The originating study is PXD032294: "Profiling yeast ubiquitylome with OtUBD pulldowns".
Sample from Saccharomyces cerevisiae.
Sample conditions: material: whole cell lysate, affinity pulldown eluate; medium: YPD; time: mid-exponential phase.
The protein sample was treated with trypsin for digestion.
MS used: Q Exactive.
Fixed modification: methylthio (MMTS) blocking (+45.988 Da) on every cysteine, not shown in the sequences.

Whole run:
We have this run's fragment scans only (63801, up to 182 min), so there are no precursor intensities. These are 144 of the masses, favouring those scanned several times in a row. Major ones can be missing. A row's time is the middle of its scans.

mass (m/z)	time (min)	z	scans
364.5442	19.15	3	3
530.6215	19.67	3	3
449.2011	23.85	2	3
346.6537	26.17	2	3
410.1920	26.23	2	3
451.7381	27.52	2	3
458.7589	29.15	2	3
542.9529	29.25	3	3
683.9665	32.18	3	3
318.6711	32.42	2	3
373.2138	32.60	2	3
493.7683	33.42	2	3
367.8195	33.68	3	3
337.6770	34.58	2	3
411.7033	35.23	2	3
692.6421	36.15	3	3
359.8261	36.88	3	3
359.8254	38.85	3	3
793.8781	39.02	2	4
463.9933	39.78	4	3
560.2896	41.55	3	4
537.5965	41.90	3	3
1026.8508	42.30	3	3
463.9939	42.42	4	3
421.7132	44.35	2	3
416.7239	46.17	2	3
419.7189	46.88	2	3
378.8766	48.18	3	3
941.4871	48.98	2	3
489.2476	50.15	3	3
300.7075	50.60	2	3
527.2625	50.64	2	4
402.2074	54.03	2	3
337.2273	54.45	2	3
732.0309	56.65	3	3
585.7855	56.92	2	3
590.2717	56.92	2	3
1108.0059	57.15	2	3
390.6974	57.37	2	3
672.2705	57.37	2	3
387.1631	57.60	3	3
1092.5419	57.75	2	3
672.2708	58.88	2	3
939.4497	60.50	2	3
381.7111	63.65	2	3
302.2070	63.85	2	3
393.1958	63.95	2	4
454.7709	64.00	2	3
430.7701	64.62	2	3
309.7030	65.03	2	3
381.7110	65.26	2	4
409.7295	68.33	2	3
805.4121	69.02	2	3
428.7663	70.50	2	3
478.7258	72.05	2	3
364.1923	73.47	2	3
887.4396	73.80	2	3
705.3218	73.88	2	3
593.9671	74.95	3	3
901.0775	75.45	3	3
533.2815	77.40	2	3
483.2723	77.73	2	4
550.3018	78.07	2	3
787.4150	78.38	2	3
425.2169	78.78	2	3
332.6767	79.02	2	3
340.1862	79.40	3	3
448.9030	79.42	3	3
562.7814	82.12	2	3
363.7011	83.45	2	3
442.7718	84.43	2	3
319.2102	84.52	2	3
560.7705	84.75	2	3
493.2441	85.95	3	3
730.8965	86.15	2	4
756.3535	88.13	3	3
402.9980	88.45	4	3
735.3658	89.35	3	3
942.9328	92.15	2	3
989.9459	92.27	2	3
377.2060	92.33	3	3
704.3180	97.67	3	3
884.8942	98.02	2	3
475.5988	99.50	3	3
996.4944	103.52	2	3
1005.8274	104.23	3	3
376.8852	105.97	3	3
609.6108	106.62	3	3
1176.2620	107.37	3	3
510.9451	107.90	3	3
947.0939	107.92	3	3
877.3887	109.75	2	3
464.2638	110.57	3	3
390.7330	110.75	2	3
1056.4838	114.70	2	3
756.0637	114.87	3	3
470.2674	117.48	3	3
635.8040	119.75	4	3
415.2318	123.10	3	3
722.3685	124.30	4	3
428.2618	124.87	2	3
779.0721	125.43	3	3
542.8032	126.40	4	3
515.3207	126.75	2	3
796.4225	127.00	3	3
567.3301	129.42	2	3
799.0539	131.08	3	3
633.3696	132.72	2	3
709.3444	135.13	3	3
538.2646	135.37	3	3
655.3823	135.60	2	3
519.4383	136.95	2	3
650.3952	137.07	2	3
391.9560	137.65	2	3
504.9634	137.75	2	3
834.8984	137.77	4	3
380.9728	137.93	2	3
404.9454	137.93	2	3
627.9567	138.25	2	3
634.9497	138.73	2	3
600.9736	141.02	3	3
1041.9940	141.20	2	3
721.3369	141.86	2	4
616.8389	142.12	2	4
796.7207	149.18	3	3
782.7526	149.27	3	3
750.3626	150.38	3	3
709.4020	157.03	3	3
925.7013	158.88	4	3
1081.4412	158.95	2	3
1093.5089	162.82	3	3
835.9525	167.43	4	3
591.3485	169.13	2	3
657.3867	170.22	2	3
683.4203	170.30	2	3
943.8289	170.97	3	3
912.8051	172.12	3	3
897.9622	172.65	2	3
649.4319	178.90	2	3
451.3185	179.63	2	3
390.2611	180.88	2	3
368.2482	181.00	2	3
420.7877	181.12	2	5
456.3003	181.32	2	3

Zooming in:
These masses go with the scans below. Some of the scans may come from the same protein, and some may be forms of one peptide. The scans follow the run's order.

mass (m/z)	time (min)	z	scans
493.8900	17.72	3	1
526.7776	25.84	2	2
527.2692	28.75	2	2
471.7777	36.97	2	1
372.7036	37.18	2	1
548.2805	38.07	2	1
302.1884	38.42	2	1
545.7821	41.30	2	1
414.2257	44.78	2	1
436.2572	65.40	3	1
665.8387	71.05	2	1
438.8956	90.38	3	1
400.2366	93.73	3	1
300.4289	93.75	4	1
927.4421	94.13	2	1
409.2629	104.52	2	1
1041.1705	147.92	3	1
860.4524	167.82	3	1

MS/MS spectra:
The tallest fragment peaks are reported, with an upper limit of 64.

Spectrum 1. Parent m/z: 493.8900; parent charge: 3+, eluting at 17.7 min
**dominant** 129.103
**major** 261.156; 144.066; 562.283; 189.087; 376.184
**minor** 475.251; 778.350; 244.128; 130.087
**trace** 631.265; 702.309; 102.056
Plausible peptides:
1. DTNEKNSESVDNK: 0.90
Source protein: 5'-3' exoribonuclease 1 (XRN1, P22147)
Ion assignments: 102.056 (immonium E), 129.103 (y(1)-H2O), 130.087 (y(1)-NH3), 189.087 (a(2)), 244.128 (y(2)-NH3), 261.156 (y(2)), 376.184 (y(3)), 475.251 (y(4)), 562.283 (y(5)), 702.309 (b(6))

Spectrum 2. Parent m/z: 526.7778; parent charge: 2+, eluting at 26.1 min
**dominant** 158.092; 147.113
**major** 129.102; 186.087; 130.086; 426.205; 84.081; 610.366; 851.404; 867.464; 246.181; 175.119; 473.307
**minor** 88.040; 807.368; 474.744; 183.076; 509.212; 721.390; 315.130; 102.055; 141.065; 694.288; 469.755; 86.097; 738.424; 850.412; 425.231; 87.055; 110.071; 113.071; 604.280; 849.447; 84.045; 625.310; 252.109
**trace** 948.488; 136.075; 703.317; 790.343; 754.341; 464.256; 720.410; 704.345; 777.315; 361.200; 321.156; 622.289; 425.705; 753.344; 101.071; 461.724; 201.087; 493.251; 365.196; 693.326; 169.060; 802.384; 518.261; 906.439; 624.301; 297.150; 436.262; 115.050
Plausible peptides:
1. NAEQHNLVK: 0.99
Source protein: Small ribosomal subunit protein uS10 (RPS20, P38701)
Ion assignments: 84.045 (immonium E-H2O), 84.081 (immonium K-NH3), 86.097 (immonium L/I), 87.055 (a(1)), 101.071 (immonium Q), 102.055 (immonium E), 110.071 (immonium H), 129.102 (y(1)-H2O), 130.086 (y(1)-NH3), 147.113 (y(1)), 158.092 (a(2)), 169.060 (b(2)-NH3), 183.076 (internal AE-H2O), 186.087 (b(2)), 201.087 (internal AE), 246.181 (y(2)), 252.109 (internal HN), 315.130 (b(3)), 361.200 (y(6)-NH3²⁺), 425.231 (y(7)-H2O²⁺), 469.755 (y(8)²⁺), 473.307 (y(4)), 493.251 (internal QHNL), 509.212 (internal EQHN), 518.261 (precursor-NH3²⁺), 610.366 (y(5)), 694.288 (b(6)), 738.424 (y(6)), 790.343 (b(7)-NH3), 807.368 (b(7)), 867.464 (y(7)), 906.439 (b(8))

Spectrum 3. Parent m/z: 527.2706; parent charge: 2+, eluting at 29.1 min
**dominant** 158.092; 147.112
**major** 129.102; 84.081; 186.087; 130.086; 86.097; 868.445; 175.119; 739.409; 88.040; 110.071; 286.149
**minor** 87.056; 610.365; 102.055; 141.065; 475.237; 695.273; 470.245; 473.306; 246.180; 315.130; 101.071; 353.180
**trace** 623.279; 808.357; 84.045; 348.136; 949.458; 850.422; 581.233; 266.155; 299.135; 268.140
Relative to scan 2, this peptide measures about 0.99 Da heavier. Shared peaks include that scan's b(2), b(3), y(1), y(2), y(4) and y(5). Shifted by that mass, divided by the ion's charge: scan 2's b(6) to 695.273, b(7) to 808.357, y(6) to 739.409, y(7) to 868.445, y(8)²⁺ to 470.245.
Plausible peptides:
1. NAEQ(deam)HNLVK: 0.99
Source protein: Small ribosomal subunit protein uS10 (RPS20, P38701)
Ion assignments: 84.045 (immonium E-H2O), 84.081 (immonium K-NH3), 86.097 (immonium L/I), 87.056 (a(1)), 102.055 (immonium E), 110.071 (immonium H), 129.102 (y(1)-H2O), 130.086 (y(1)-NH3), 147.112 (y(1)), 158.092 (a(2)), 186.087 (b(2)), 246.180 (y(2)), 315.130 (b(3)), 348.136 (b(6)²⁺), 470.245 (y(8)²⁺), 473.306 (y(4)), 581.233 (b(5)), 610.365 (y(5)), 695.273 (b(6)), 739.409 (y(6)), 808.357 (b(7)), 868.445 (y(7))

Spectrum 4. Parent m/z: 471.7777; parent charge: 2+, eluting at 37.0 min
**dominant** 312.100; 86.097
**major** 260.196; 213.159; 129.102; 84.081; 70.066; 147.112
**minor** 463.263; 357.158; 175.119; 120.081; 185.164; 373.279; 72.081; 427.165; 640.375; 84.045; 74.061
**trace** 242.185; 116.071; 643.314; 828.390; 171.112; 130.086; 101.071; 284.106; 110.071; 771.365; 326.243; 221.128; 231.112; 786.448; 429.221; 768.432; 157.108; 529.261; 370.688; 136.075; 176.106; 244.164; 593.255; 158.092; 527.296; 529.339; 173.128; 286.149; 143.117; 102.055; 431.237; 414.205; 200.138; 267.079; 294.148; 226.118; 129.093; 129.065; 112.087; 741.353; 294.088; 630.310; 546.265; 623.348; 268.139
Plausible peptides:
1. RQELLQR: 0.98
Source protein: Cell division control protein 11 (CDC11, P32458)
Ion assignments: 84.045 (immonium E-H2O), 86.097 (immonium L/I), 101.071 (immonium Q), 102.055 (immonium E), 112.087 (immonium R-NH3), 157.108 (y(1)-H2O), 158.092 (y(1)-NH3), 175.119 (y(1)), 268.139 (b(2)-NH3), 286.149 (y(2)-NH3), 414.205 (b(3)), 463.263 (precursor-NH3²⁺), 527.296 (b(4)), 529.339 (y(4)), 623.348 (b(5)-NH3), 640.375 (b(5)), 768.432 (b(6)), 786.448 (y(6))

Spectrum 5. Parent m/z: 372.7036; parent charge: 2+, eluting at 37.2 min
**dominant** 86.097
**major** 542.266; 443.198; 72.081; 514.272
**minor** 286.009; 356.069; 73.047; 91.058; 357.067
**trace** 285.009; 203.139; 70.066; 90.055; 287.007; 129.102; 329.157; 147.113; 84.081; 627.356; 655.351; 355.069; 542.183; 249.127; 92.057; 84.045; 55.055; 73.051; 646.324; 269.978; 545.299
Plausible peptides:
1. RGDNVLA: 0.98
Source protein: Threonine--tRNA ligase, cytoplasmic (THS1, P04801)
Ion assignments: 72.081 (immonium V), 86.097 (immonium L/I), 90.055 (y(1)), 203.139 (y(2)), 329.157 (b(3)), 443.198 (b(4)), 514.272 (a(5)), 542.266 (b(5)), 627.356 (a(6)), 655.351 (b(6))

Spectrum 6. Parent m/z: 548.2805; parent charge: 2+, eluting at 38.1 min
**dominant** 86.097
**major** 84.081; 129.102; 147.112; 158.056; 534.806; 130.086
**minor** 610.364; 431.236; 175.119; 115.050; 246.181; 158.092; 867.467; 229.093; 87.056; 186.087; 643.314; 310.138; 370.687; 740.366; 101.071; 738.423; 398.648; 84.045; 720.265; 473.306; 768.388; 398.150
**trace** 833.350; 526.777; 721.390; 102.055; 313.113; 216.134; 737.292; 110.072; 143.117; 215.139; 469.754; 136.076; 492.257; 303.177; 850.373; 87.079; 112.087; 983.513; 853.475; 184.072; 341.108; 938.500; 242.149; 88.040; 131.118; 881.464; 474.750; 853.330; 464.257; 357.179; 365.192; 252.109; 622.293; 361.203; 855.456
Relative to scan 2, the neutral mass is about 43.01 Da heavier. Shared peaks include scan 2's y(1), y(2), y(4), y(5), y(6), y(7) and y(8)²⁺. Moved by the same mass: that scan's b(2) to 229.093, b(6) to 737.292, b(7) to 850.373.
Plausible peptides:
1. (carb)-NAEQHNLVK: 0.85
2. another sequence or form: 0.15
Source protein: Small ribosomal subunit protein uS10 (RPS20, P38701)
Ion assignments: 84.045 (immonium E-H2O), 84.081 (immonium K-NH3), 86.097 (immonium L/I), 87.056 (immonium N), 101.071 (immonium Q), 102.055 (immonium E), 110.072 (immonium H), 129.102 (y(1)-H2O), 130.086 (y(1)-NH3), 147.112 (y(1)), 158.056 (b(1)), 229.093 (b(2)), 246.181 (y(2)), 252.109 (internal HN), 341.108 (b(3)-NH3), 361.203 (y(6)-NH3²⁺), 365.192 (internal HNL), 464.257 (internal HNLV), 469.754 (y(8)²⁺), 473.306 (y(4)), 610.364 (y(5)), 720.265 (b(6)-NH3), 721.390 (y(6)-NH3), 737.292 (b(6)), 738.423 (y(6)), 833.350 (b(7)-NH3), 850.373 (b(7)), 867.467 (y(7)), 938.500 (y(8))

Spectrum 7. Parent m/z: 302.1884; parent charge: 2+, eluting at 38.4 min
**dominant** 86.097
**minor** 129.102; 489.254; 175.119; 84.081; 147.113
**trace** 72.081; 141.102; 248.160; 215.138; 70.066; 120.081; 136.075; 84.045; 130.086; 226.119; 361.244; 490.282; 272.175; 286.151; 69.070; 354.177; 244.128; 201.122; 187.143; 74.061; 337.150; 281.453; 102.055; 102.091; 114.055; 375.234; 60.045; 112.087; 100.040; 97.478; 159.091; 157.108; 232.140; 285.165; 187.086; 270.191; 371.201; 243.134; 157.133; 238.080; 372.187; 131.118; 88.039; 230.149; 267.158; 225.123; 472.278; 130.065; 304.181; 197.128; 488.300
Plausible peptides: unknown

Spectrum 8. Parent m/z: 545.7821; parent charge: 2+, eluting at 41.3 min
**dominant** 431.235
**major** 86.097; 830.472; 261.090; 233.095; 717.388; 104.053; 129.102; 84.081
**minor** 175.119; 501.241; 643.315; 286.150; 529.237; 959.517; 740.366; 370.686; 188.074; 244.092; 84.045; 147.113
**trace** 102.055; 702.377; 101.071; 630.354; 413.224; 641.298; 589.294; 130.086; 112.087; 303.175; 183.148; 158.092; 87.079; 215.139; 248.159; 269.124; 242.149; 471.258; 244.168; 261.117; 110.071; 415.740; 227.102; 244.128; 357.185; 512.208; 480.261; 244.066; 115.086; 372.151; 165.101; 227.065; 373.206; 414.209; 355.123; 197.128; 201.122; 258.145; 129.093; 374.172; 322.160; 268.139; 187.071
Plausible peptides:
1. MELSTRPEK: 0.99
Source protein: Threonine--tRNA ligase, cytoplasmic (THS1, P04801)
Ion assignments: 84.045 (immonium E-H2O), 84.081 (immonium K-NH3), 86.097 (immonium L/I), 102.055 (immonium E), 104.053 (immonium M), 112.087 (immonium R-NH3), 129.102 (y(1)-H2O), 130.086 (y(1)-NH3), 147.113 (y(1)), 201.122 (internal LS), 227.102 (internal PE), 233.095 (a(2)), 258.145 (y(2)-H2O), 261.090 (b(2)), 373.206 (y(3)), 374.172 (b(3)), 415.740 (y(7)²⁺), 471.258 (y(8)-H2O²⁺), 480.261 (y(8)²⁺), 630.354 (y(5)), 717.388 (y(6)), 830.472 (y(7)), 959.517 (y(8))

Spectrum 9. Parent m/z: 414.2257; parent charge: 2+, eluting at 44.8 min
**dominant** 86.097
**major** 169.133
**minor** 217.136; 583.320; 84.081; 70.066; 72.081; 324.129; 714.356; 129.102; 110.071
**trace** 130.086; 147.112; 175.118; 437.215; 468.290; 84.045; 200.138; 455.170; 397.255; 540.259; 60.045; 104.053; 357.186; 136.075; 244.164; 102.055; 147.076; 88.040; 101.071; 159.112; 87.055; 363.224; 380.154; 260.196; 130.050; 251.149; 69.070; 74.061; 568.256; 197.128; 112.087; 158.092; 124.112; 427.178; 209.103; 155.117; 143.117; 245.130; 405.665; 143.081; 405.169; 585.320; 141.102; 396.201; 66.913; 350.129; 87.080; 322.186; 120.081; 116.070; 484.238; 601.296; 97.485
Plausible peptides:
1. LMDAHLK: 0.99
Source protein: Threonine--tRNA ligase, cytoplasmic (THS1, P04801)
Ion assignments: 84.081 (immonium K-NH3), 86.097 (immonium L/I), 88.040 (immonium D), 104.053 (immonium M), 110.071 (immonium H), 129.102 (y(1)-H2O), 130.086 (y(1)-NH3), 147.112 (y(1)), 209.103 (internal AH), 217.136 (a(2)), 245.130 (b(2)), 251.149 (internal HL), 260.196 (y(2)), 322.186 (internal AHL), 324.129 (internal DAH), 397.255 (y(3)), 437.215 (internal DAHL), 455.170 (internal MDAH), 468.290 (y(4)), 540.259 (a(5)), 568.256 (b(5)), 583.320 (y(5)), 714.356 (y(6))

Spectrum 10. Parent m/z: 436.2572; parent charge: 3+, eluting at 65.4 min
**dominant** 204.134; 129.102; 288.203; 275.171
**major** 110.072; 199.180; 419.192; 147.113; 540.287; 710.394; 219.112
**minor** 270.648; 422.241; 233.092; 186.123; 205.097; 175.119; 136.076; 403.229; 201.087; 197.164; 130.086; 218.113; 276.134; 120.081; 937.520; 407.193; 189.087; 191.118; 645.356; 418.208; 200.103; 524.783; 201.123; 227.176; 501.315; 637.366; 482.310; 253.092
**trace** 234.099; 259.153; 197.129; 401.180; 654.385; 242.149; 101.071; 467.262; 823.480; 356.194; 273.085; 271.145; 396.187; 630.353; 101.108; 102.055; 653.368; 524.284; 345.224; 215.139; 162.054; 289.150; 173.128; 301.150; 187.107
Plausible peptides:
1. KIQNLGIHDIR: 0.99
Source protein: Epsin-5 (ENT5, Q03769)
Ion assignments: 101.071 (immonium Q), 101.108 (a(1)), 110.072 (immonium H), 175.119 (y(1)), 270.648 (y(4)²⁺), 288.203 (y(2)), 356.194 (internal IQN), 403.229 (y(3)), 467.262 (b(4)-NH3), 524.284 (y(9)-H2O²⁺), 524.783 (y(9)-NH3²⁺), 540.287 (y(4)), 637.366 (b(6)-NH3), 653.368 (y(5)), 710.394 (y(6)), 823.480 (y(7)), 937.520 (y(8))

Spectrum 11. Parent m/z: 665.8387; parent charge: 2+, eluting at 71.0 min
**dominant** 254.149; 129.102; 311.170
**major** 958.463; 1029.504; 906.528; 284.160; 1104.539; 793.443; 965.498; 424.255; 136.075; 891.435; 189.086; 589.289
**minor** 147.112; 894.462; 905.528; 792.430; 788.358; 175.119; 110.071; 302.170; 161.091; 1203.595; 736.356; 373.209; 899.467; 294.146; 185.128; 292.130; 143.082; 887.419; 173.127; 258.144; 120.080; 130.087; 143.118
Plausible peptides:
1. TSIAAVEDHIM(ox)K: 0.99
Source protein: 5'-3' exoribonuclease 1 (XRN1, P22147)
Ion assignments: 110.071 (immonium H), 129.102 (y(1)-H2O), 130.087 (y(1)-NH3), 147.112 (y(1)), 161.091 (a(2)), 189.086 (b(2)), 284.160 (b(3)-H2O), 294.146 (y(2)), 302.170 (b(3)), 373.209 (b(4)), 788.358 (y(6)), 887.419 (y(7)), 894.462 (y(8)-CH4SO), 958.463 (y(8)), 965.498 (y(9)-CH4SO), 1029.504 (y(9))

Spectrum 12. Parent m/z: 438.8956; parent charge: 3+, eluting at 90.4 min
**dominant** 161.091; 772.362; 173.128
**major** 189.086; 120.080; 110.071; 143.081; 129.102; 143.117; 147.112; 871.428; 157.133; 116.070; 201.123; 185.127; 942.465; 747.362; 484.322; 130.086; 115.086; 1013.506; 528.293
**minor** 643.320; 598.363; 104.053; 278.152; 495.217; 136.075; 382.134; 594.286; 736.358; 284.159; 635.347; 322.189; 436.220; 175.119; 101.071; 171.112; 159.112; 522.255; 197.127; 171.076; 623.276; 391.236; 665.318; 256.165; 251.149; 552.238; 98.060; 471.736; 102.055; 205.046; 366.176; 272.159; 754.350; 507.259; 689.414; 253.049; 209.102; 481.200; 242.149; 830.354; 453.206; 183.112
Compared with scan 11, the neutral mass is about 16.00 Da lighter. Shared peaks include that scan's b(2) and y(1). Moved by the same mass: scan 11's y(2) to 278.152, y(6) to 772.362, y(7) to 871.428, y(8) to 942.465, y(9) to 1013.506.
Plausible peptides:
1. TSIAAVEDHIMK: 0.99
Source protein: 5'-3' exoribonuclease 1 (XRN1, P22147)
Ion assignments: 102.055 (immonium E), 104.053 (immonium M), 110.071 (immonium H), 115.086 (internal AA-CO), 129.102 (y(1)-H2O), 130.086 (y(1)-NH3), 143.081 (internal AA), 143.117 (internal AV-CO), 147.112 (y(1)), 157.133 (internal IA-CO), 161.091 (a(2)), 171.076 (b(2)-H2O), 171.112 (internal AV), 173.128 (internal SI-CO), 183.112 (internal SI-H2O), 185.127 (internal IA), 189.086 (b(2)), 201.123 (internal SI), 242.149 (internal AAV), 251.149 (internal HI), 256.165 (internal IAA), 272.159 (internal SIA), 278.152 (y(2)), 284.159 (b(3)-H2O), 366.176 (internal DHI), 382.134 (internal EDH), 391.236 (y(3)), 436.220 (y(7)²⁺), 471.736 (y(8)²⁺), 481.200 (internal VEDH), 495.217 (internal EDHI), 507.259 (y(9)²⁺), 528.293 (y(4)), 643.320 (y(5)), 754.350 (y(6)-H2O), 772.362 (y(6)), 871.428 (y(7)), 942.465 (y(8)), 1013.506 (y(9))

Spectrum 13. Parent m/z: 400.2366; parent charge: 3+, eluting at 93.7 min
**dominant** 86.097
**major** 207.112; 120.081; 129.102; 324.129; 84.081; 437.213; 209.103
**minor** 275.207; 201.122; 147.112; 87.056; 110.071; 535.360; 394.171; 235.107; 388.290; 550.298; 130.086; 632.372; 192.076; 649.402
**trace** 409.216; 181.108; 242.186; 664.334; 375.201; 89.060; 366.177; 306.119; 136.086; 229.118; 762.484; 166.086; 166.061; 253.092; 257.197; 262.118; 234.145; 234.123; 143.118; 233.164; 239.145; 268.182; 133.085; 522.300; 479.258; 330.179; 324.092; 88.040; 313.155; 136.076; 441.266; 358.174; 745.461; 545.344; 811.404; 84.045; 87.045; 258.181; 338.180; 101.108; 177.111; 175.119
Plausible peptides:
1. AHDLLNFIKK: 0.99
Source protein: 5'-3' exoribonuclease 1 (XRN1, P22147)
Ion assignments: 84.081 (immonium K-NH3), 86.097 (immonium L/I), 87.056 (immonium N), 88.040 (immonium D), 101.108 (immonium K), 110.071 (immonium H), 120.081 (immonium F), 129.102 (y(1)-H2O), 130.086 (y(1)-NH3), 147.112 (y(1)), 181.108 (a(2)), 201.122 (internal DL-CO), 209.103 (b(2)), 229.118 (internal DL), 234.123 (internal NF-CO), 242.186 (internal IK), 253.092 (internal HD), 257.197 (y(2)-H2O), 258.181 (y(2)-NH3), 262.118 (internal NF), 268.182 (y(4)²⁺), 275.207 (y(2)), 306.119 (b(3)-H2O), 324.129 (b(3)), 366.177 (internal HDL), 375.201 (internal LNF), 388.290 (y(3)), 409.216 (a(4)), 437.213 (b(4)), 479.258 (internal HDLL), 522.300 (a(5)), 535.360 (y(4)), 550.298 (b(5)), 632.372 (y(5)-NH3), 649.402 (y(5)), 664.334 (b(6)), 745.461 (y(6)-NH3), 762.484 (y(6)), 811.404 (b(7))

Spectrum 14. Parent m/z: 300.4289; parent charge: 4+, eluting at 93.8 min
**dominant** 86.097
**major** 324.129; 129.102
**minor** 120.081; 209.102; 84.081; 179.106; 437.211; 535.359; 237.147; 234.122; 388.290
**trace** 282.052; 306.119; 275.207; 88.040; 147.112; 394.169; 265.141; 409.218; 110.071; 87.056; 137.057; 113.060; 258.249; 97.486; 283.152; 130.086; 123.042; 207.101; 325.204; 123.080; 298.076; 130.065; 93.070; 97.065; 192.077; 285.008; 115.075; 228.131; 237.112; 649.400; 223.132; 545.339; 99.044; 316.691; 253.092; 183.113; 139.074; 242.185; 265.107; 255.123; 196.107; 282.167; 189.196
The same neutral mass as scan 13, in a different charge state and at about the same time. Shared peaks include scan 13's b(2), b(3), b(4), y(1), y(2), y(3), y(4) and y(5).
Plausible peptides:
1. AHDLLNFIKK: 0.99
Source protein: 5'-3' exoribonuclease 1 (XRN1, P22147)
Ion assignments: 84.081 (immonium K-NH3), 86.097 (immonium L/I), 87.056 (immonium N), 88.040 (immonium D), 110.071 (immonium H), 120.081 (immonium F), 129.102 (y(1)-H2O), 130.086 (y(1)-NH3), 147.112 (y(1)), 209.102 (b(2)), 228.131 (internal LN), 242.185 (internal IK), 253.092 (internal HD), 275.207 (y(2)), 306.119 (b(3)-H2O), 316.691 (y(5)-NH3²⁺), 324.129 (b(3)), 325.204 (y(5)²⁺), 388.290 (y(3)), 409.218 (a(4)), 437.211 (b(4)), 535.359 (y(4)), 649.400 (y(5))

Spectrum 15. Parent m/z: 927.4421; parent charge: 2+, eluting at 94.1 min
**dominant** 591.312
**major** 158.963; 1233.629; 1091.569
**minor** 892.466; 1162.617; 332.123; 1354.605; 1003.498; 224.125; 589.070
Plausible peptides:
1. SDTDTTAAAQTSLPFAEK: 0.90
Source protein: Epsin-5 (ENT5, Q03769)
Ion assignments: 591.312 (y(5)), 892.466 (y(8)), 1003.498 (y(9)-NH3), 1091.569 (y(10)), 1162.617 (y(11)), 1233.629 (y(12))

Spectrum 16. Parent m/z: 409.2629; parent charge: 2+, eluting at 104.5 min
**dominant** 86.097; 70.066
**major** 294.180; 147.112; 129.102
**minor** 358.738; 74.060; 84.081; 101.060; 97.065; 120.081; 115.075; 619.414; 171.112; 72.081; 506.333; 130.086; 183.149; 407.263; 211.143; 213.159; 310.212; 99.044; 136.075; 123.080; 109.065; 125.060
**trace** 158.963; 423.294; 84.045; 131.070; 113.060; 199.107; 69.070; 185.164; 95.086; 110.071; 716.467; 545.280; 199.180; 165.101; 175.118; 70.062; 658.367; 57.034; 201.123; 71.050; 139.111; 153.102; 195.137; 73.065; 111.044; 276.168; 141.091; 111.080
Plausible peptides:
1. TPLVIFK: 0.99
Source protein: Vacuolar protein sorting-associated protein 8 (VPS8, P39702)
Ion assignments: 70.066 (immonium P), 72.081 (immonium V), 74.060 (a(1)), 84.081 (immonium K-NH3), 86.097 (immonium L/I), 120.081 (immonium F), 129.102 (y(1)-H2O), 130.086 (y(1)-NH3), 147.112 (y(1)), 171.112 (a(2)), 183.149 (internal PL-CO), 185.164 (internal LV-CO), 199.107 (b(2)), 211.143 (internal PL), 213.159 (internal LV), 276.168 (y(2)-H2O), 294.180 (y(2)), 310.212 (y(5)²⁺), 358.738 (y(6)²⁺), 407.263 (y(3)), 423.294 (internal PLVI), 506.333 (y(4)), 619.414 (y(5)), 716.467 (y(6))

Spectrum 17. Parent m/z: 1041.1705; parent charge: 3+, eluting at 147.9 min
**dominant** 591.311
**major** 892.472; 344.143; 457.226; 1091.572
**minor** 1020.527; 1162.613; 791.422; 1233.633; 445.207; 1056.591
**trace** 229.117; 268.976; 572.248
Relative to scan 15, this peptide measures about 1267.62 Da heavier. Shared peaks include that scan's y(5), y(8), y(10), y(11) and y(12).
Plausible peptides:
1. IDDLLDWDGPKSDTDTTAAAQTSLPFAEK: 0.90
Source protein: Epsin-5 (ENT5, Q03769)
Ion assignments: 229.117 (b(2)), 344.143 (b(3)), 445.207 (internal PFAE), 457.226 (b(4)), 591.311 (y(5)), 791.422 (y(7)), 892.472 (y(8)), 1020.527 (y(9)), 1091.572 (y(10)), 1162.613 (y(11)), 1233.633 (y(12))

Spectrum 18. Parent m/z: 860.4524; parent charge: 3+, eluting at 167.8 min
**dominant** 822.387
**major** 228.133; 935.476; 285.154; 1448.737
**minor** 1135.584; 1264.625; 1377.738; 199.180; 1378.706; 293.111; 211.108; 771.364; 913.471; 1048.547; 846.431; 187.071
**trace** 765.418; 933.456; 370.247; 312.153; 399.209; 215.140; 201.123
Plausible peptides:
1. VQGIYEISQIALESLLPYYHSR: 0.90
Source protein: Vacuolar protein sorting-associated protein 8 (VPS8, P39702)
Ion assignments: 201.123 (internal IS), 211.108 (b(2)-NH3), 228.133 (b(2)), 285.154 (b(3)), 293.111 (internal YE), 399.209 (y(3)), 822.387 (y(6)), 935.476 (y(7)), 1048.547 (y(8)), 1135.584 (y(9)), 1264.625 (y(10)), 1448.737 (y(12))

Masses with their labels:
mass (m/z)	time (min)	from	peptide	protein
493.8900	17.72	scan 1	DTNEKNSESVDNK	XRN1
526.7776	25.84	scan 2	NAEQHNLVK	RPS20
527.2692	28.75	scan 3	NAEQ(deam)HNLVK	RPS20
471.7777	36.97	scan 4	RQELLQR	CDC11
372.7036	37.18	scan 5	RGDNVLA	THS1
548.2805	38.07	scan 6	(carb)-NAEQHNLVK	RPS20
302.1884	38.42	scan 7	unassigned	-
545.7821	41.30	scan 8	MELSTRPEK	THS1
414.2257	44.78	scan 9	LMDAHLK	THS1
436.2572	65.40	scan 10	KIQNLGIHDIR	ENT5
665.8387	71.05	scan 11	TSIAAVEDHIM(ox)K	XRN1
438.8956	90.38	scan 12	TSIAAVEDHIMK	XRN1
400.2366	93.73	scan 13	AHDLLNFIKK	XRN1
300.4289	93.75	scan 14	AHDLLNFIKK	XRN1
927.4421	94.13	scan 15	SDTDTTAAAQTSLPFAEK	ENT5
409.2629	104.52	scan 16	TPLVIFK	VPS8
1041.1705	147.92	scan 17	IDDLLDWDGPKSDTDTTAAAQTSLPFAEK	ENT5
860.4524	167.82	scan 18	VQGIYEISQIALESLLPYYHSR	VPS8

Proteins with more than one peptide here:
- Scans 1, 11, 12, 13 and 14: 3 peptides of 5'-3' exoribonuclease 1 (XRN1, P22147). These scans cover residues 1118-1129 and 1284-1306 of its 1528 residues.
- Scans 5, 8 and 9: 3 peptides of Threonine--tRNA ligase, cytoplasmic (THS1, P04801). These scans cover residues 314-320, 503-511 and 728-734 of its 734 residues.
- Scans 10, 15 and 17: 3 peptides of Epsin-5 (ENT5, Q03769). These scans cover residues 7-17 and 352-380 of its 411 residues.
- Scans 16 and 18: 2 peptides of Vacuolar protein sorting-associated protein 8 (VPS8, P39702). These scans cover residues 816-837 and 1234-1240 of its 1274 residues.